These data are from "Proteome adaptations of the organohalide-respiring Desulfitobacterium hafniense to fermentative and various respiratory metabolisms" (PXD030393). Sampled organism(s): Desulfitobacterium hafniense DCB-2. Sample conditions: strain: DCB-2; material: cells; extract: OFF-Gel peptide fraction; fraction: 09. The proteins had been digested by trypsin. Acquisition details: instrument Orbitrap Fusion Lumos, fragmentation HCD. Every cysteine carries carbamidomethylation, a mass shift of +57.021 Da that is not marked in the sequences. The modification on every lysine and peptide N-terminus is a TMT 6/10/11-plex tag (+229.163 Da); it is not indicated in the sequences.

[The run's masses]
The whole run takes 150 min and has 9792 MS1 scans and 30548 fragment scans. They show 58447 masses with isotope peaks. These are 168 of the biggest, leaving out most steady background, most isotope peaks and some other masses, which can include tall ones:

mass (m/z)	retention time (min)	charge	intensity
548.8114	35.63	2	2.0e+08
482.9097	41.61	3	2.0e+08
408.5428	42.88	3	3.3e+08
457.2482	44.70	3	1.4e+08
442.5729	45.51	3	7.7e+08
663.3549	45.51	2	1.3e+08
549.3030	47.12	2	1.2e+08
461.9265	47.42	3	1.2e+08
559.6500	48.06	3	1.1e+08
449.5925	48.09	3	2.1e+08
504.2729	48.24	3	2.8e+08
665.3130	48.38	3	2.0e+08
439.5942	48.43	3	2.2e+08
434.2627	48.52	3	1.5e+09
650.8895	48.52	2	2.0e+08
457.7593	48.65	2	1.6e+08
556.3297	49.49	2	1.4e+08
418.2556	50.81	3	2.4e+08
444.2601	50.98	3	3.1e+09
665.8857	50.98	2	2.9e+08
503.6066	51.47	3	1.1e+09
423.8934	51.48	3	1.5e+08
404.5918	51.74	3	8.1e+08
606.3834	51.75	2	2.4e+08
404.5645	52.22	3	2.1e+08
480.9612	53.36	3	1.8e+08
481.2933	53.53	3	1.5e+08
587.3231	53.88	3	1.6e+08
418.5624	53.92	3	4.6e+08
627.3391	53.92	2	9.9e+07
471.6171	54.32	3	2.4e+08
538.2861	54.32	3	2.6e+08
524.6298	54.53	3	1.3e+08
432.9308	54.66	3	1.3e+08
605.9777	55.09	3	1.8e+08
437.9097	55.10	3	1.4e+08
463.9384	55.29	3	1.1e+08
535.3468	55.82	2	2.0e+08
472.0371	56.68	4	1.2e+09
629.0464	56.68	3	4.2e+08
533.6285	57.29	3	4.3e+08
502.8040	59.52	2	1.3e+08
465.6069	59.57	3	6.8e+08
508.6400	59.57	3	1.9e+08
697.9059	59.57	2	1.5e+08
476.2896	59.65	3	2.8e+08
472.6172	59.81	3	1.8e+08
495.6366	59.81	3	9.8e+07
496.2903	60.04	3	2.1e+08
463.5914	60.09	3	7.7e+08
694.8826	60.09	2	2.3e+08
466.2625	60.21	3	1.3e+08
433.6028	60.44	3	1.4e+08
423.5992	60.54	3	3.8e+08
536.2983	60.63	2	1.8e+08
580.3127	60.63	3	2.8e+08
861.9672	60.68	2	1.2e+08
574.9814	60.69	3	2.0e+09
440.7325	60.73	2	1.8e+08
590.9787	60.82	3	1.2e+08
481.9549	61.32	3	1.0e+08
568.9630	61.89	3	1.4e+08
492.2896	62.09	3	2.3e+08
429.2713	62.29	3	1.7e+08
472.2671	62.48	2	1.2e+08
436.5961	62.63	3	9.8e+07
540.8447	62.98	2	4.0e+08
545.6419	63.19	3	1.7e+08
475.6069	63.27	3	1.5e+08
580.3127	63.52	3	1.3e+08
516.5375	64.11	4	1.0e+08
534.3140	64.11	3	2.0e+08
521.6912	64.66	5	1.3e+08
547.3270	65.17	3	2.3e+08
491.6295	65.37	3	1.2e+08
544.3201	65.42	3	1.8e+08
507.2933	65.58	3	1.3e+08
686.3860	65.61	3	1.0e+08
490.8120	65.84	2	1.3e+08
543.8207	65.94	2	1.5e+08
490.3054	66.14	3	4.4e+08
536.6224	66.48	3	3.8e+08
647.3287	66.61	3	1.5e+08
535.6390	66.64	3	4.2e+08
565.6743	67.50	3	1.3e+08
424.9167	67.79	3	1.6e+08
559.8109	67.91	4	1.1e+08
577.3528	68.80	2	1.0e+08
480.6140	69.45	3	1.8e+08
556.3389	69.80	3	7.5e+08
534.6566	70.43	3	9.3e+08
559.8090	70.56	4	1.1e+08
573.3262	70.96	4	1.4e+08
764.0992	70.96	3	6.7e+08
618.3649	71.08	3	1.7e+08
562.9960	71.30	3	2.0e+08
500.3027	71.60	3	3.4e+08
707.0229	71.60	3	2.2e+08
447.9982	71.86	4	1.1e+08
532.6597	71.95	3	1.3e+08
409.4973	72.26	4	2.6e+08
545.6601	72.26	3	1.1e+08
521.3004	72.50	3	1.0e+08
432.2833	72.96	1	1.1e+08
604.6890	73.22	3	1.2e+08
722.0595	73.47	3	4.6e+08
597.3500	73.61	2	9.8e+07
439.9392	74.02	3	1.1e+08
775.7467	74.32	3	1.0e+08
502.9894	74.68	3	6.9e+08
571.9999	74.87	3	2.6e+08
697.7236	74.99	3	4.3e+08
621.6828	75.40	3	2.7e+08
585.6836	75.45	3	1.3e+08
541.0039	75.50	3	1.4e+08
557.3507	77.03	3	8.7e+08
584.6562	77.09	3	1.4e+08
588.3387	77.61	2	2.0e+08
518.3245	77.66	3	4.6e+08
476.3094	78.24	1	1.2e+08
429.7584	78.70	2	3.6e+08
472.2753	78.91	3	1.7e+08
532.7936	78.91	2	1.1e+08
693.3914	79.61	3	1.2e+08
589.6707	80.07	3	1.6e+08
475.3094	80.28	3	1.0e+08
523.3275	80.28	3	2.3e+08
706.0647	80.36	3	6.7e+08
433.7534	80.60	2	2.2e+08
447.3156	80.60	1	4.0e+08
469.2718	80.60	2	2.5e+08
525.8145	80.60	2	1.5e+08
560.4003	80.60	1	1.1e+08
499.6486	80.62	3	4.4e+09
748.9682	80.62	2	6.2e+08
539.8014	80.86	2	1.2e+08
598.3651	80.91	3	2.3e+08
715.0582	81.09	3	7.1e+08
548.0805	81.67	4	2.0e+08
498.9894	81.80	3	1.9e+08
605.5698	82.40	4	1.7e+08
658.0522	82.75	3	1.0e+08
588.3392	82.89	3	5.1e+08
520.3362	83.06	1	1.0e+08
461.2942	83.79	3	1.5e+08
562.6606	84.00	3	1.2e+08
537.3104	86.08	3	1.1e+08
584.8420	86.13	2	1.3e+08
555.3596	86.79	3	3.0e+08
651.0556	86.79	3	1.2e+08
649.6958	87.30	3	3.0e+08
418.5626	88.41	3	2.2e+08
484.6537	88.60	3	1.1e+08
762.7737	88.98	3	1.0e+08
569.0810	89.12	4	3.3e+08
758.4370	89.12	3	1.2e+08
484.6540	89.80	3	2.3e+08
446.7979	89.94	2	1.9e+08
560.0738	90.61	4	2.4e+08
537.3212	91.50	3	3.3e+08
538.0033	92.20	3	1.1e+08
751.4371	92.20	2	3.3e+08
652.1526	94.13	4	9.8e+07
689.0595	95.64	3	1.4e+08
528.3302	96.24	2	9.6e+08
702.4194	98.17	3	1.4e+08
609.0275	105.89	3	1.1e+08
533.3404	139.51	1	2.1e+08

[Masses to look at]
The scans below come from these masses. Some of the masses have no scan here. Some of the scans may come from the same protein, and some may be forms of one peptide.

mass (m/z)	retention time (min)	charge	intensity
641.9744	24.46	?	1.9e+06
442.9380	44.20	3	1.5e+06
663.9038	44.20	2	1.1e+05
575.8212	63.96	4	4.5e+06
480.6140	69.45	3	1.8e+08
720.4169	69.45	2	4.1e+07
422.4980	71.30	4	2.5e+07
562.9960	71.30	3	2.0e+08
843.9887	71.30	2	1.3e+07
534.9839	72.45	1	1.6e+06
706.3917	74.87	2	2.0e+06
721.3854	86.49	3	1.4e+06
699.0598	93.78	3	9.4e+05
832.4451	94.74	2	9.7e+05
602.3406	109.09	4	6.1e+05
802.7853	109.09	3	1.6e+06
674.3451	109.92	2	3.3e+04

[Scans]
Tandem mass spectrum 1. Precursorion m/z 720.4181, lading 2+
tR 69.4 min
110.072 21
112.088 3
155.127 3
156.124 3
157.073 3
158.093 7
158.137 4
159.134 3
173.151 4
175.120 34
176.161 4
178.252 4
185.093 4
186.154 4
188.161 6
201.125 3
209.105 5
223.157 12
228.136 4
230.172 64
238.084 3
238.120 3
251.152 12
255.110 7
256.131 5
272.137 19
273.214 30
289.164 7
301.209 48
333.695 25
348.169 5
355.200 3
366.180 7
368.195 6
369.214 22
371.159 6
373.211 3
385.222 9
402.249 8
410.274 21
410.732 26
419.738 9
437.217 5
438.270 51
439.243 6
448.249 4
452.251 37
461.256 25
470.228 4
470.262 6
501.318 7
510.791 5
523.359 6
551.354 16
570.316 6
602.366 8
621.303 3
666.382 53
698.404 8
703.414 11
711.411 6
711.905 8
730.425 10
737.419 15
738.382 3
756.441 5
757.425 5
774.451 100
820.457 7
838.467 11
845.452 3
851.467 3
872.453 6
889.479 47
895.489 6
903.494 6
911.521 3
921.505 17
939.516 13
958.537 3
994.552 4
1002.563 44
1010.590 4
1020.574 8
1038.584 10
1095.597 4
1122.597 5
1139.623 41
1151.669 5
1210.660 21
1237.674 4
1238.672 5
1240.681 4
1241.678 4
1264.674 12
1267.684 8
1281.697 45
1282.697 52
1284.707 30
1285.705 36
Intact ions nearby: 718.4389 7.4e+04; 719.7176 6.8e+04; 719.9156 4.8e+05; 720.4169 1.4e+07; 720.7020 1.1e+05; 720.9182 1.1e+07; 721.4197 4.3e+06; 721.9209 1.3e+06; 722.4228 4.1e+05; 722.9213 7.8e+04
Proposed peptide: AHLDATTVLNR
Probability correct: 99%
Source protein: ATP synthase subunit beta (atpD, B8FZ34)
Peak identities: y1 (175.120), y2 (289.164), y3 (402.249), y4 (501.318), y5 (602.366), y6 (703.414), y7 (774.451), y8 (889.479), y9 (1002.563), y10 (1139.623), y10^2+ (570.316), b1 (301.209), b2 (438.270), b3 (551.354), b4 (666.382), b5 (737.419), b5^2+ (369.214), b6 (838.467), b6^2+ (419.738), b7 (939.516), b7^2+ (470.262), b8 (1038.584), b9 (1151.669), y1-17 (158.093), y2-17 (272.137), y3-17 (385.222), y7-18 (756.441), y7-17 (757.425), y8-17 (872.453), y10-17 (1122.597), b6-18 (820.457), b6-18^2+ (410.732), b7-18 (921.505), b7-18^2+ (461.256), b8-18 (1020.574), b8-18^2+ (510.791), a1 (273.214), a2 (410.274), a3 (523.359), a7 (911.521), a8 (1010.590), precursor-18^2+ (711.411), precursor-17^2+ (711.905), int. TV (201.125), int. HL-28 (223.157), int. LN (228.136), int. HL (251.152), int. HLD (366.180), int. ATTV (373.211), int. HLDA (437.217), immonium H (110.072), immonium R-17 (112.088), whole tag (230.172)

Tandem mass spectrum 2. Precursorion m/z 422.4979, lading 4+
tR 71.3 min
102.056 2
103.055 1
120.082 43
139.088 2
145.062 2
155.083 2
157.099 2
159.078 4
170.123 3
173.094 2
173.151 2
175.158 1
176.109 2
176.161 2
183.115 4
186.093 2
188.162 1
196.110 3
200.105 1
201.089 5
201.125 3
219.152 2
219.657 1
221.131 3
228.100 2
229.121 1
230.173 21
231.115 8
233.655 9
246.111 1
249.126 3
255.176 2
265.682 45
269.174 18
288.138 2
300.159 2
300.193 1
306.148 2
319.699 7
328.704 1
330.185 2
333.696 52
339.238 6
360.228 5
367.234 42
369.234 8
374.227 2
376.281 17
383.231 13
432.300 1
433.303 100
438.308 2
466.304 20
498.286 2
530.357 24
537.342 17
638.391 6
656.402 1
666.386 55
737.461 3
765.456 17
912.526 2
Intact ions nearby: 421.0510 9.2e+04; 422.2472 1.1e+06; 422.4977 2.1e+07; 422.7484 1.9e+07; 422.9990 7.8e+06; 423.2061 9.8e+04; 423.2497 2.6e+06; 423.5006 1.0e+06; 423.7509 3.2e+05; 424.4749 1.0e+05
Proposed peptide: HVAEVFTGSPGK
Probability correct: 99%
Source protein: ATP synthase subunit beta (atpD, B8FZ34)
Peak identities: y1 (376.281), y2 (433.303), y3 (530.357), y3^2+ (265.682), b1 (367.234), b2 (466.304), b2^2+ (233.655), b3 (537.342), b3^2+ (269.174), b4 (666.386), b4^2+ (333.696), b5 (765.456), b5^2+ (383.231), b6 (912.526), y4-18^2+ (300.193), y5-18 (656.402), y5-18^2+ (328.704), b5-18^2+ (374.227), b7-18^2+ (498.286), a1 (339.238), a2 (438.308), a4 (638.391), a5 (737.461), int. GS (145.062), int. PG (155.083), int. TG (159.078), int. AE-28 (173.094), int. AE (201.089), int. EV-28 (201.125), int. FT-28 (221.131), int. TGS-18 (228.100), int. EV (229.121), int. FT-18 (231.115), int. TGS (246.111), int. FT (249.126), int. FTG-18 (288.138), int. VAE (300.159), int. FTG (306.148), immonium E (102.056), immonium F (120.082), whole tag (230.173)

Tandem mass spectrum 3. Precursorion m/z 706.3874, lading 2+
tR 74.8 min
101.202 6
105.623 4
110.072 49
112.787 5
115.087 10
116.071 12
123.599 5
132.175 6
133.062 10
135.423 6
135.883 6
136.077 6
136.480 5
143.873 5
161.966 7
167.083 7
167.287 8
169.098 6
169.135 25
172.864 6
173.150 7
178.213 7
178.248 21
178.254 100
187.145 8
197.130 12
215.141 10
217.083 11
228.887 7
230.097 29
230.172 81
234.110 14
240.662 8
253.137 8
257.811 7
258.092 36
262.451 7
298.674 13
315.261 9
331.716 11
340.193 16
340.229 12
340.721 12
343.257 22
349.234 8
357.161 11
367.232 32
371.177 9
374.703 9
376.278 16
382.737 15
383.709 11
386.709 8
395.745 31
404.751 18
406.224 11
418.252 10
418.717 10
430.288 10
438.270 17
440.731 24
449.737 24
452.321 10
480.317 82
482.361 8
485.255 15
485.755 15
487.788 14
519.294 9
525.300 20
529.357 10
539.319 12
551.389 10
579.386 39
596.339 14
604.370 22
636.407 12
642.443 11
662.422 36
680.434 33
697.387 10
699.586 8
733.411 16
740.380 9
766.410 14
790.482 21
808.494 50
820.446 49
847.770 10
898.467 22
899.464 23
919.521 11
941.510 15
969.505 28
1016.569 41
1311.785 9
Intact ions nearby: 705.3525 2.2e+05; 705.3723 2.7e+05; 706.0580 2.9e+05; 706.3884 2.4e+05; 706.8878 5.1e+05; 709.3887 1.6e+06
Proposed peptide: LHVTQPCLTN
Probability correct: 99%
Source protein: Transcriptional regulator, LysR family (Dhaf_4615, B8FXL5)
Peak identities: y1 (133.062), y2 (234.110), b1 (343.257), b2 (480.317), b3 (579.386), b4 (680.434), b5 (808.494), b5^2+ (404.751), y2-17 (217.083), b4-18 (662.422), b5-18 (790.482), b5-18^2+ (395.745), a1 (315.261), a2 (452.321), a3 (551.389), precursor-18^2+ (697.387), int. PCL (371.177), immonium H (110.072), whole tag (230.172)

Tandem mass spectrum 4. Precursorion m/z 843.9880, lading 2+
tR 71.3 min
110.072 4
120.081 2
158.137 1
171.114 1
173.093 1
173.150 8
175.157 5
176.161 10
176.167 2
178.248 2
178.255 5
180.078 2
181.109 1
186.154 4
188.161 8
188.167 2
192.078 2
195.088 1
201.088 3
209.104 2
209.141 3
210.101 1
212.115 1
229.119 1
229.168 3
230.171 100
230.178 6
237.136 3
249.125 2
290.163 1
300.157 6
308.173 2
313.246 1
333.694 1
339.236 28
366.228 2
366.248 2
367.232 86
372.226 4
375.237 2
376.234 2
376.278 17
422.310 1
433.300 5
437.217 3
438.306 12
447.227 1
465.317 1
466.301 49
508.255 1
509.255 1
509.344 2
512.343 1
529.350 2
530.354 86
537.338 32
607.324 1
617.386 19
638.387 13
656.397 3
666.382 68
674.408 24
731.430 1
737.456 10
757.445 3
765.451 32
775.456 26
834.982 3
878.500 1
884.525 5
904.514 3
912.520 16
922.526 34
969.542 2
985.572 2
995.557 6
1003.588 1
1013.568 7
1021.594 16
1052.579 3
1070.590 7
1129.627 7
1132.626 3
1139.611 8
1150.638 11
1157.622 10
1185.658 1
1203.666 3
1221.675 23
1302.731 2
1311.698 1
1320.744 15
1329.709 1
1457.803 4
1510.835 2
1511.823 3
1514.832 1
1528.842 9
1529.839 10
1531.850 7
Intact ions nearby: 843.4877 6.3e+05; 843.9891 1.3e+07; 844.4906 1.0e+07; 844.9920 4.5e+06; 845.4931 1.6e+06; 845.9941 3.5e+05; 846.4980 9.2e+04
Same neutral mass as scan 2, at another charge and at about the same time. Recurring here: scan 2's b2, b3, b4, b5, b6, y1, y2 and y3.
Proposed peptide: HVAEVFTGSPGK
Probability correct: 99%
Source protein: ATP synthase subunit beta (atpD, B8FZ34)
Peak identities: y1 (376.278), y2 (433.300), y3 (530.354), y4 (617.386), y5 (674.408), y6 (775.456), y7 (922.526), y8 (1021.594), y9 (1150.638), y10 (1221.675), y11 (1320.744), b1 (367.232), b2 (466.301), b3 (537.338), b4 (666.382), b5 (765.451), b6 (912.520), b7 (1013.568), b8 (1070.590), b9 (1157.622), b11 (1311.698), y3-18 (512.343), y5-18 (656.397), y6-18 (757.445), y7-18 (904.514), y8-18 (1003.588), y9-18 (1132.626), y10-18 (1203.666), y11-18 (1302.731), b7-18 (995.557), b8-18 (1052.579), b9-18 (1139.611), a1 (339.236), a2 (438.306), a3 (509.344), a4 (638.387), a5 (737.456), a6 (884.525), a7 (985.572), a9 (1129.627), precursor-18^2+ (834.982), int. VA (171.114), int. AE-28 (173.093), int. AE (201.088), int. EV (229.119), int. FT (249.125), int. VAE (300.157), int. AEVF (447.227), immonium H (110.072), immonium F (120.081), whole tag (230.171)

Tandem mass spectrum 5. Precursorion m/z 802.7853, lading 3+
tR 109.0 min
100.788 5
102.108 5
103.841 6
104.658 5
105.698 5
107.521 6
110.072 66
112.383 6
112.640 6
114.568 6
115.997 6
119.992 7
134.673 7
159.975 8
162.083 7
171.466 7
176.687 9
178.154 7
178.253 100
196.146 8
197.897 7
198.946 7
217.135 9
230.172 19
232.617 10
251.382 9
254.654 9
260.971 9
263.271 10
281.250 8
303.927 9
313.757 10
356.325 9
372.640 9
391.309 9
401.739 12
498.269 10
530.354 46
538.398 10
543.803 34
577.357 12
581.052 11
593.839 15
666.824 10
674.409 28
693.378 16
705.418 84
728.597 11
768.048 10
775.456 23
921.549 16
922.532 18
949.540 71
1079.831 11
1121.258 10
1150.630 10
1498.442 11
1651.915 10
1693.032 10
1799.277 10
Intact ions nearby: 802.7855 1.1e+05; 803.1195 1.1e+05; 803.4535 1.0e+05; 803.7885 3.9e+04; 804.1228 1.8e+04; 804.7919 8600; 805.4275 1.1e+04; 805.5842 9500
Against scan 4, this peptide measures about 719.37 Da heavier. The peaks in common include that scan's y3, y5, y6, y7 and y9.
Proposed peptide: FLSQPFHVAEVFTGSPGK
Probability correct: 99%
Source protein: ATP synthase subunit beta (atpD, B8FZ34)
Peak identities: y3 (530.354), y5 (674.409), y6 (775.456), y7 (922.532), y9 (1150.630), b3 (577.357), b4 (705.418), b6 (949.540), b7^2+ (543.803), b10^2+ (693.378), a6 (921.549), immonium H (110.072), whole tag (230.172)

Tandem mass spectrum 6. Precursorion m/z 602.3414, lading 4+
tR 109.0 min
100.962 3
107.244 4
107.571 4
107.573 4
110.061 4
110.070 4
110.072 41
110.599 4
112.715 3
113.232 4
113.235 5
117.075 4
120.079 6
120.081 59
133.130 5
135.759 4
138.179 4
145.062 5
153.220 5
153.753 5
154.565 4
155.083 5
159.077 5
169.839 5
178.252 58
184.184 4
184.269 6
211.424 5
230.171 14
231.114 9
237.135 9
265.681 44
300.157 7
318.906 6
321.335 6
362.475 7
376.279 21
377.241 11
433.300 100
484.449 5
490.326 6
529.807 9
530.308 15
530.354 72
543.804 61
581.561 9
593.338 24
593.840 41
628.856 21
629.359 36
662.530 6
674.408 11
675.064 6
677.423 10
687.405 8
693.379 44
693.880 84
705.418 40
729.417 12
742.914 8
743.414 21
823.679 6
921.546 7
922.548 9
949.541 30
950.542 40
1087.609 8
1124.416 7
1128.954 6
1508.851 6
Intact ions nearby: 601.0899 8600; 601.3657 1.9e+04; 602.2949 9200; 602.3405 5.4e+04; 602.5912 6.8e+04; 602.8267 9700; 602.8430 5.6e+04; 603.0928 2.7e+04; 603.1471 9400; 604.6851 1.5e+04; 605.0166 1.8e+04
The same neutral mass as scan 5, in a different charge state and at about the same time. Shared peaks include scan 5's b4, b6, b7^2+, b10^2+, y3 and y5.
Proposed peptide: FLSQPFHVAEVFTGSPGK
Probability correct: 99%
Source protein: ATP synthase subunit beta (atpD, B8FZ34)
Peak identities: y1 (376.279), y2 (433.300), y3 (530.354), y3^2+ (265.681), y5 (674.408), b1 (377.241), b2 (490.326), b4 (705.418), b6 (949.541), b7^2+ (543.804), b8^2+ (593.338), b9^2+ (628.856), b10^2+ (693.379), b11^2+ (742.914), b4-18 (687.405), a4 (677.423), a6 (921.546), int. GS (145.062), int. PG (155.083), int. TG (159.077), int. HV (237.135), int. VAE (300.157), immonium H (110.072), immonium F (120.081), whole tag (230.171), a6 M+1 (922.548)

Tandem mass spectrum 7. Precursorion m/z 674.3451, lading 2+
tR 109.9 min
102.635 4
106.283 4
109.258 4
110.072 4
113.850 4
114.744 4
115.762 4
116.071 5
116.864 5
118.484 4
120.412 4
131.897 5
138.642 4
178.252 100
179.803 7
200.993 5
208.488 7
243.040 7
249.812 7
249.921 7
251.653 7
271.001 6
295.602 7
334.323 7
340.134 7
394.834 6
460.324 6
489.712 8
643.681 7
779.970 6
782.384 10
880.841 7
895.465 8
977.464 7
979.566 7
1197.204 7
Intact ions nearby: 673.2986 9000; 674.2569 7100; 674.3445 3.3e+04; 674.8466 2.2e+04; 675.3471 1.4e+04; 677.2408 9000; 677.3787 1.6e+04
Proposed peptide: no reliable match

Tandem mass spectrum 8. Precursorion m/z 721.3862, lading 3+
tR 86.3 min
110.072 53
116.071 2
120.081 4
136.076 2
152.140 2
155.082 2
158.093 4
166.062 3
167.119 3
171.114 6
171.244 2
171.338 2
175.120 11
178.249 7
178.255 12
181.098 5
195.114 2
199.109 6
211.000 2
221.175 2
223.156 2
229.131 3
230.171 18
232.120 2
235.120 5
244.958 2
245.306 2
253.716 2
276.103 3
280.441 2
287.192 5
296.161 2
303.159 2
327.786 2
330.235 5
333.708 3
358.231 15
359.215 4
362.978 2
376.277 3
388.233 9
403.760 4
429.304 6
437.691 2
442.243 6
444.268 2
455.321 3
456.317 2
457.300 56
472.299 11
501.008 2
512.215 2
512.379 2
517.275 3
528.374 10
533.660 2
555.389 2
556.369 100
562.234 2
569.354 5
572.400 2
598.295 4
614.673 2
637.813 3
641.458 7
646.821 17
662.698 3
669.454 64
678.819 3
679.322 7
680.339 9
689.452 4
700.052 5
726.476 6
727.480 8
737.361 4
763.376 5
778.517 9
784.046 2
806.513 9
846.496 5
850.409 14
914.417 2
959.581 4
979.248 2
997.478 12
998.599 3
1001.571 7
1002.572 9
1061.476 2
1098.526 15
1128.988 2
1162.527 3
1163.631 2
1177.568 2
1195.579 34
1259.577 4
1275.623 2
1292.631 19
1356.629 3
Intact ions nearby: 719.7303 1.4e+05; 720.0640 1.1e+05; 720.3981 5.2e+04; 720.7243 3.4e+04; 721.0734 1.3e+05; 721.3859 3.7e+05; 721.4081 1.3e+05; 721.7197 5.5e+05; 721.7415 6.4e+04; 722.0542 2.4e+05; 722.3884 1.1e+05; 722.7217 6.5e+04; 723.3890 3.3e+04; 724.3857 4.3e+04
Proposed peptide: GAVVIHPPTFSM(+15.99)YEAAAR
Probability correct: 99%
Source protein: Histidinol-phosphate aminotransferase (hisC, B8FP20)
Peak identities: y1 (175.120), y4 (388.233), y5 (517.275), y6 (680.339), y8 (914.417), y9 (1061.476), y10 (1162.527), y11 (1259.577), y12 (1356.629), y12^2+ (678.819), b1 (287.192), b2 (358.231), b3 (457.300), b4 (556.369), b5 (669.454), b6 (806.513), b6^2+ (403.760), y1-17 (158.093), y2-17 (229.131), y7-64 (763.376), y8-64 (850.409), y9-64 (997.478), y10-64 (1098.526), y11-64 (1195.579), y12-64 (1292.631), y12-64^2+ (646.821), a2 (330.235), a3 (429.304), a4 (528.374), a5 (641.458), a6 (778.517), precursor-64^3+ (700.052), int. PP-28 (167.119), int. AV (171.114), int. PT-18 (181.098), int. PP (195.114), int. PT (199.109), int. HP (235.120), int. PPT (296.161), immonium H (110.072), immonium F (120.081), immonium Y (136.076), whole tag (230.171)

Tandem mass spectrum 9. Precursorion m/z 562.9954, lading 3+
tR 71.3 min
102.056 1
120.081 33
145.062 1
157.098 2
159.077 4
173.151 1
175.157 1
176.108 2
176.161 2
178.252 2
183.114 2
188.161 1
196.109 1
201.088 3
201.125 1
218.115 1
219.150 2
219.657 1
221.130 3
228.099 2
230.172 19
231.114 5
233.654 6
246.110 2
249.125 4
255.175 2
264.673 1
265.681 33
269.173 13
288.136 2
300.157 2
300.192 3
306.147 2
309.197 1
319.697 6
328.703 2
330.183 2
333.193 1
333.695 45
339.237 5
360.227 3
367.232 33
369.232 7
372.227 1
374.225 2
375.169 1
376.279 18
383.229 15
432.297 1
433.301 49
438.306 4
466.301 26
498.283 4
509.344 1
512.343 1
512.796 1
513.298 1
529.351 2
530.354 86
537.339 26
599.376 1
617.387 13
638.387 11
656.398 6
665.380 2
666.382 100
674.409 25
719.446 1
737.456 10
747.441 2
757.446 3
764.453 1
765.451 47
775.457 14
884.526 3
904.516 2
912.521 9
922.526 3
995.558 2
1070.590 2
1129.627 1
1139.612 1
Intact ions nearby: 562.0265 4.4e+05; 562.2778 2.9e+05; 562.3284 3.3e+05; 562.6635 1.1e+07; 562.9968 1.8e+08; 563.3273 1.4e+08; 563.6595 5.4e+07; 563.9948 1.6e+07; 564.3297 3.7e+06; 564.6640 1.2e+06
The same neutral mass as scan 2, at another charge and at about the same time. The peaks in common include that scan's b4^2+, b5, b5^2+, b6, y1, y2, y3 and y3^2+.
Proposed peptide: HVAEVFTGSPGK
Probability correct: 99%
Source protein: ATP synthase subunit beta (atpD, B8FZ34)
Peak identities: y1 (376.279), y2 (433.301), y3 (530.354), y3^2+ (265.681), y4 (617.387), y4^2+ (309.197), y5 (674.409), y6 (775.457), y7 (922.526), b1 (367.232), b2 (466.301), b2^2+ (233.654), b3 (537.339), b3^2+ (269.173), b4 (666.382), b4^2+ (333.695), b5 (765.451), b5^2+ (383.229), b6 (912.521), b8 (1070.590), y3-18 (512.343), y4-18 (599.376), y4-18^2+ (300.192), y5-18 (656.398), y5-18^2+ (328.703), y6-18 (757.446), y7-18 (904.516), b5-18 (747.441), b5-18^2+ (374.225), b7-18 (995.558), b7-18^2+ (498.283), b9-18 (1139.612), a1 (339.237), a2 (438.306), a3 (509.344), a4 (638.387), a5 (737.456), a6 (884.526), int. GS (145.062), int. TG (159.077), int. AE (201.088), int. FT-28 (221.130), int. TGS-18 (228.099), int. FT-18 (231.114), int. TGS (246.110), int. FT (249.125), int. FTG-18 (288.136), int. VAE (300.157), int. FTG (306.147), immonium E (102.056), immonium F (120.081), whole tag (230.172)

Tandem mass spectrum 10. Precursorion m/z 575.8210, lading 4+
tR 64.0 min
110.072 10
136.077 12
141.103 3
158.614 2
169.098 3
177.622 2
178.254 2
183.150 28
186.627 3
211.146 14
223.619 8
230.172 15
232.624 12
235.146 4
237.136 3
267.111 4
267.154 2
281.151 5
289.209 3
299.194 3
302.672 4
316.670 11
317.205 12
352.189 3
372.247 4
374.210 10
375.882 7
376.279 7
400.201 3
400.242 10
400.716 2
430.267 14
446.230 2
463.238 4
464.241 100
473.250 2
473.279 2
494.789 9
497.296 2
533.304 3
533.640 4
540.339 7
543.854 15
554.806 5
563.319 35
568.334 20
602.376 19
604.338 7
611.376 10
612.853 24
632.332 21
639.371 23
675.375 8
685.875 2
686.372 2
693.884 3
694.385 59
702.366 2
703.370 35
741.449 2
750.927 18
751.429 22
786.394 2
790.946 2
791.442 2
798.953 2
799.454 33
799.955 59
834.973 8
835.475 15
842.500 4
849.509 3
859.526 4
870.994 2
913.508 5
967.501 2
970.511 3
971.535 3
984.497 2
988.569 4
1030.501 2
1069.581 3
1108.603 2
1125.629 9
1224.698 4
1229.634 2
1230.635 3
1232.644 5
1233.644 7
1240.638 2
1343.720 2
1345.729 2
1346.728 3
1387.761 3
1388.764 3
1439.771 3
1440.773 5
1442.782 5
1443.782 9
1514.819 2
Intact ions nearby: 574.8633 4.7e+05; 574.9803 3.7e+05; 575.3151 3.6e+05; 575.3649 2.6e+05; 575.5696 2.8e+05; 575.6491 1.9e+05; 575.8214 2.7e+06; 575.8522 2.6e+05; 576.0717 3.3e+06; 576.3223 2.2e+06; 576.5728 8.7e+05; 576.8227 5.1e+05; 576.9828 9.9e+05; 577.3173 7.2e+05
Proposed peptide: SM(+15.99)PAAPIYVHETRPEK
Probability correct: 99%
Source protein: Transcriptional regulator, LysR family (Dhaf_4615, B8FXL5)
Peak identities: y1 (376.279), y3 (602.376), y5 (859.526), y5^2+ (430.267), y6 (988.569), y6^2+ (494.789), y7 (1125.629), y7^2+ (563.319), y7^3+ (375.882), y8 (1224.698), y8^2+ (612.853), y9 (1387.761), y9^2+ (694.385), y10^2+ (750.927), y11^2+ (799.454), y11^3+ (533.304), y12^2+ (834.973), b1 (317.205), b2 (464.241), b4 (632.332), b5 (703.370), b7 (913.508), y4-17 (741.449), y5-17 (842.500), y6-17 (971.535), y7-17 (1108.603), y7-17^2+ (554.806), y8-17^2+ (604.338), y9-17^2+ (685.875), y11-17^2+ (790.946), b2-64 (400.242), b2-18 (446.230), b3-64 (497.296), b4-64 (568.334), b5-64 (639.371), b7-64 (849.509), a1 (289.209), a5 (675.375), int. PA-28 (141.103), int. PA (169.098), int. PI-28 (183.150), int. PI (211.146), int. VH (237.136), int. HE (267.111), int. PIY (374.210), int. YVH (400.201), int. PIYV (473.279), immonium H (110.072), immonium Y (136.077), whole tag (230.172), y11^3+ M+1 (533.640), y9-17^2+ M+1 (686.372), y10^2+ M+1 (751.429), y11-17^2+ M+1 (791.442), y11^2+ M+1 (799.955), y12^2+ M+1 (835.475), y9 M+1 (1388.764)

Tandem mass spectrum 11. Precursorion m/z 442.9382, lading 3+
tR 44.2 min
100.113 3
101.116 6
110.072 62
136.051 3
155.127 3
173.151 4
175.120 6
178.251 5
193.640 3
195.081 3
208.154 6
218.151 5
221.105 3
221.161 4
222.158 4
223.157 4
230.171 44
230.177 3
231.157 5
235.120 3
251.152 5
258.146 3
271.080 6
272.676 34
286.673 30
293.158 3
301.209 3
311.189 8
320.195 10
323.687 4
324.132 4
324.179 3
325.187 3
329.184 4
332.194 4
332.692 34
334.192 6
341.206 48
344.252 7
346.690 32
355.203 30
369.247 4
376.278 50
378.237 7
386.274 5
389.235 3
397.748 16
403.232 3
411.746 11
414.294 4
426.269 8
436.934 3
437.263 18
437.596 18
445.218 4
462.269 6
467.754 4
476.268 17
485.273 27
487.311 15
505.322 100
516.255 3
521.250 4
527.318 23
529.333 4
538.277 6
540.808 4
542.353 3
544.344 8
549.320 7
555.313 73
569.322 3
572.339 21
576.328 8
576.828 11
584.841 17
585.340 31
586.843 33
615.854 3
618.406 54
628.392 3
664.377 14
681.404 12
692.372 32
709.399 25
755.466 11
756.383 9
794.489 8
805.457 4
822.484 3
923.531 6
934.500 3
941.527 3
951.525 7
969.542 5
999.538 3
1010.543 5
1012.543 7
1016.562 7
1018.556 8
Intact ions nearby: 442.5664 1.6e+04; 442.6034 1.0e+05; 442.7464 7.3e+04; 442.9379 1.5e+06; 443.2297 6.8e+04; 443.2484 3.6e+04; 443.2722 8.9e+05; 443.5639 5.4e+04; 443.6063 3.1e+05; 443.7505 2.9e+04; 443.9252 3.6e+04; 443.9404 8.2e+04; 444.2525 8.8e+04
Proposed peptide: RGEHLEK
Probability correct: 95%
Source protein: pPIWI-RE three-gene island domain-containing protein (Dhaf_0646, B8FVS5)
Peak identities: y1 (376.278), y2 (505.322), y3 (618.406), y4 (755.466), y4^2+ (378.237), y6 (941.527), b1 (386.274), b1^2+ (193.640), b3 (572.339), b3^2+ (286.673), b4 (709.399), b4^2+ (355.203), b5 (822.484), b5^2+ (411.746), b6 (951.525), b6^2+ (476.268), y2-18 (487.311), b2-17 (426.269), b3-17 (555.313), b4-17 (692.372), b4-17^2+ (346.690), b5-17 (805.457), b5-17^2+ (403.232), b6-17 (934.500), b6-17^2+ (467.754), a3 (544.344), a4 (681.404), a5 (794.489), a6 (923.531), precursor-18^3+ (436.934), precursor-17^3+ (437.263), int. HL-28 (223.157), int. HL (251.152), int. GEH (324.132), immonium H (110.072), whole tag (230.171), precursor-17^3+ M+1 (437.596)

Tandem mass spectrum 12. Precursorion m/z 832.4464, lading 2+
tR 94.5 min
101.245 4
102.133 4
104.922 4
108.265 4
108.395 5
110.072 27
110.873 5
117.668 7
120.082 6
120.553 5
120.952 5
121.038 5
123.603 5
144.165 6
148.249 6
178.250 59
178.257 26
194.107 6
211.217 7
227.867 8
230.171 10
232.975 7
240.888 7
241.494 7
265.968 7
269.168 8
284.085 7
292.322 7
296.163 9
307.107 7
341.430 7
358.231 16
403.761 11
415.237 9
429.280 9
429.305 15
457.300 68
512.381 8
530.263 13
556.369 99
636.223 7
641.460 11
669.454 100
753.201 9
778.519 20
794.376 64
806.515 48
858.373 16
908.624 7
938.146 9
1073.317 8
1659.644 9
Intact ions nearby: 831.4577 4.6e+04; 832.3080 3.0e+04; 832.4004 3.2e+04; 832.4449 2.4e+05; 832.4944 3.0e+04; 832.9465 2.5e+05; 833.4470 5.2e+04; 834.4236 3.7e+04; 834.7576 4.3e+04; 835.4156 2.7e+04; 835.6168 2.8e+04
Proposed peptide: GAVVIHPPTFSM(+15.99)Y
Probability correct: 50%
Source protein: Histidinol-phosphate aminotransferase (hisC, B8FP20), if the peptide is right
Peak identities: y7 (858.373), b2 (358.231), b3 (457.300), b4 (556.369), b5 (669.454), b6 (806.515), b6^2+ (403.761), y7-64 (794.376), a3 (429.305), a5 (641.460), a6 (778.519), int. PPT (296.163), int. PPTFS (530.263), immonium H (110.072), immonium F (120.082), whole tag (230.171)

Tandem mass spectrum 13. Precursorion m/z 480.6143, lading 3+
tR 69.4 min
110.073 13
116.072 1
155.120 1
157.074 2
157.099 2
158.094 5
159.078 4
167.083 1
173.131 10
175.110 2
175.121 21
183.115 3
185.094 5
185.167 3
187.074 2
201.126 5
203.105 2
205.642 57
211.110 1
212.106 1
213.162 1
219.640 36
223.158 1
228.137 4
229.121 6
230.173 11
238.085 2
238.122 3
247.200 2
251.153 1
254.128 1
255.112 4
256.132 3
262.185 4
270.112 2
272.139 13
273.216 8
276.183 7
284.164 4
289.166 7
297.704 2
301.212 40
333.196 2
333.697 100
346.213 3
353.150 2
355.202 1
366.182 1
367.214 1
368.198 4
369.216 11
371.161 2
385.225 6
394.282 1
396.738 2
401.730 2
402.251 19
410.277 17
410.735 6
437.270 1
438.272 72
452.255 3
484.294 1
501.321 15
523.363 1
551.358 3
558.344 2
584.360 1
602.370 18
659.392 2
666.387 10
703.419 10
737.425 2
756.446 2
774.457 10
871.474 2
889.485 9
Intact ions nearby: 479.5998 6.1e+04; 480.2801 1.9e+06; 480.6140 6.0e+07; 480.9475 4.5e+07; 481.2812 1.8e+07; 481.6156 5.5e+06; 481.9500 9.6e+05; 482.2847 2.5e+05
The same neutral mass as scan 1, at another charge and at about the same time. Shared peaks include that scan's y1, y2, y3, y4, y5, y6, y7 and y8.
Proposed peptide: AHLDATTVLNR
Probability correct: 99%
Source protein: ATP synthase subunit beta (atpD, B8FZ34)
Peak identities: y1 (175.121), y2 (289.166), y3 (402.251), y4 (501.321), y5 (602.370), y6 (703.419), y7 (774.457), y8 (889.485), b1 (301.212), b2 (438.272), b2^2+ (219.640), b3 (551.358), b3^2+ (276.183), b4 (666.387), b4^2+ (333.697), b5 (737.425), b5^2+ (369.216), y1-17 (158.094), y2-17 (272.139), y3-17 (385.225), y4-17 (484.294), y5-18 (584.360), y7-18 (756.446), y8-18 (871.474), b6-18^2+ (410.735), a1 (273.216), a2 (410.277), a3 (523.363), int. DA-28 (159.078), int. TV-28 (173.131), int. TT-28 (175.110), int. TV-18 (183.115), int. TT-18 (185.094), int. VL-28 (185.167), int. DA (187.074), int. TV (201.126), int. TT (203.105), int. VL (213.162), int. HL-28 (223.158), int. LN (228.137), int. LD (229.121), int. HL (251.153), int. HLD (366.182), immonium H (110.073), whole tag (230.173)

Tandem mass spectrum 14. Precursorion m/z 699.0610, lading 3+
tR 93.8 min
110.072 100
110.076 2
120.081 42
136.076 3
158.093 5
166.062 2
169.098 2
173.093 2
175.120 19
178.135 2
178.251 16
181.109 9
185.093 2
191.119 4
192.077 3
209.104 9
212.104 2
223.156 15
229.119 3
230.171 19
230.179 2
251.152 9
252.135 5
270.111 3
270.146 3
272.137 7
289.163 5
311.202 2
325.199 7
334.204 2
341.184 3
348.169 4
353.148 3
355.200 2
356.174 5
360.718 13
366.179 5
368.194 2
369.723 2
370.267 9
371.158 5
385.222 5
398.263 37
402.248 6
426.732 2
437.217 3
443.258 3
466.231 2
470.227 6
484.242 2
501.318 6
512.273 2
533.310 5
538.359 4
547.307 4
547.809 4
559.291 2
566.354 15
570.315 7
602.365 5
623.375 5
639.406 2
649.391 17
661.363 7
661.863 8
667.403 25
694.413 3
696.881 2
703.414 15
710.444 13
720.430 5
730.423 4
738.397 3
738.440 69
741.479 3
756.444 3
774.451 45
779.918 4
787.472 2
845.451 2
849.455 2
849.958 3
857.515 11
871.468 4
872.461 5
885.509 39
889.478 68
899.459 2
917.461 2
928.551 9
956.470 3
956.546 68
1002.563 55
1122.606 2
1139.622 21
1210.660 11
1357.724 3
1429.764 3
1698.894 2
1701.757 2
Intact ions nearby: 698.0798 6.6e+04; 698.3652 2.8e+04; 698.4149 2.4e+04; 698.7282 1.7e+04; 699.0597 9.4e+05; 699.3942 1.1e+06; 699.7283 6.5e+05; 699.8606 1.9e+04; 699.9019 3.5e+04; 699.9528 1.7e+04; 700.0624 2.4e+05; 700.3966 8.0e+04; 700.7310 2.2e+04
Against scan 1, the neutral mass is about 655.34 Da heavier. The peaks in common include scan 1's y4, y5, y6, y7, y8, y9, y10 and y10^2+. Moved by the same mass, divided by the ion's charge: that scan's b1 to 956.546 (b8 here), b5^2+ to 696.881 (b12^2+ here).
Proposed peptide: PAPATAFAHLDATTVLNR
Probability correct: 99%
Source protein: ATP synthase subunit beta (atpD, B8FZ34)
Peak identities: y1 (175.120), y2 (289.163), y3 (402.248), y4 (501.318), y5 (602.365), y6 (703.414), y7 (774.451), y8 (889.478), y9 (1002.563), y10 (1139.622), y10^2+ (570.315), y11 (1210.660), y12 (1357.724), y16^2+ (849.455), b2 (398.263), b4 (566.354), b5 (667.403), b6 (738.440), b7 (885.509), b8 (956.546), b9^2+ (547.307), b11^2+ (661.363), b12^2+ (696.881), y1-17 (158.093), y2-17 (272.137), y3-17 (385.222), y7-18 (756.444), y8-18 (871.468), y10-17 (1122.606), b5-18 (649.391), b6-18 (720.430), b13-18^2+ (738.397), a2 (370.267), a4 (538.359), a5 (639.406), a6 (710.444), a7 (857.515), a8 (928.551), int. AP (169.098), int. AT (173.093), int. AH-28 (181.109), int. AH (209.104), int. HL-28 (223.156), int. LD (229.119), int. HL (251.152), int. PAT-18 (252.135), int. PAT (270.146), int. APAT (341.184), int. FAH (356.174), int. HLD (366.179), int. AHLD (437.217), int. PATAFA (559.291), immonium H (110.072), immonium F (120.081), whole tag (230.171), b9^2+ M+1 (547.809), b11^2+ M+1 (661.863), y16^2+ M+1 (849.958)

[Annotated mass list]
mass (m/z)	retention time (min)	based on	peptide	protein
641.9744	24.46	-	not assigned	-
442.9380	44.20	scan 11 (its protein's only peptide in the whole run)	RGEHLEK	pPIWI-RE three-gene island domain-containing protein (B8FVS5) (rests on one peptide)
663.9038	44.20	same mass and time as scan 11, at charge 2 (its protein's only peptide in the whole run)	RGEHLEK	pPIWI-RE three-gene island domain-containing protein (B8FVS5) (rests on one peptide)
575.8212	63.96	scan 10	SM(+15.99)PAAPIYVHETRPEK	Transcriptional regulator, LysR family (B8FXL5)
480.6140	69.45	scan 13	AHLDATTVLNR	atpD
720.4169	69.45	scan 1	AHLDATTVLNR	atpD
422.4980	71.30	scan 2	HVAEVFTGSPGK	atpD
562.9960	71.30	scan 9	HVAEVFTGSPGK	atpD
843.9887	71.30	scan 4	HVAEVFTGSPGK	atpD
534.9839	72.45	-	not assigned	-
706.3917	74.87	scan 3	LHVTQPCLTN	Transcriptional regulator, LysR family (B8FXL5)
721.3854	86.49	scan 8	GAVVIHPPTFSM(+15.99)YEAAAR	hisC
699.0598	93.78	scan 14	PAPATAFAHLDATTVLNR	atpD
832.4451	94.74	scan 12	GAVVIHPPTFSM(+15.99)Y (only a guess)	hisC, if the peptide is right
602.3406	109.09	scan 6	FLSQPFHVAEVFTGSPGK	atpD
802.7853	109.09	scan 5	FLSQPFHVAEVFTGSPGK	atpD
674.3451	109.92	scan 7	not assigned	-

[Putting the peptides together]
- Scans 1, 2, 4, 5, 6, 9, 13 and 14: 4 peptides of ATP synthase subunit beta (atpD, B8FZ34). These scans cover residues 310-327 and 403-420 of its 465 residues.
- Scans 3 and 10: 2 peptides of Transcriptional regulator, LysR family (Dhaf_4615, B8FXL5). These scans cover residues 29-38 and 118-133 of its 307 residues.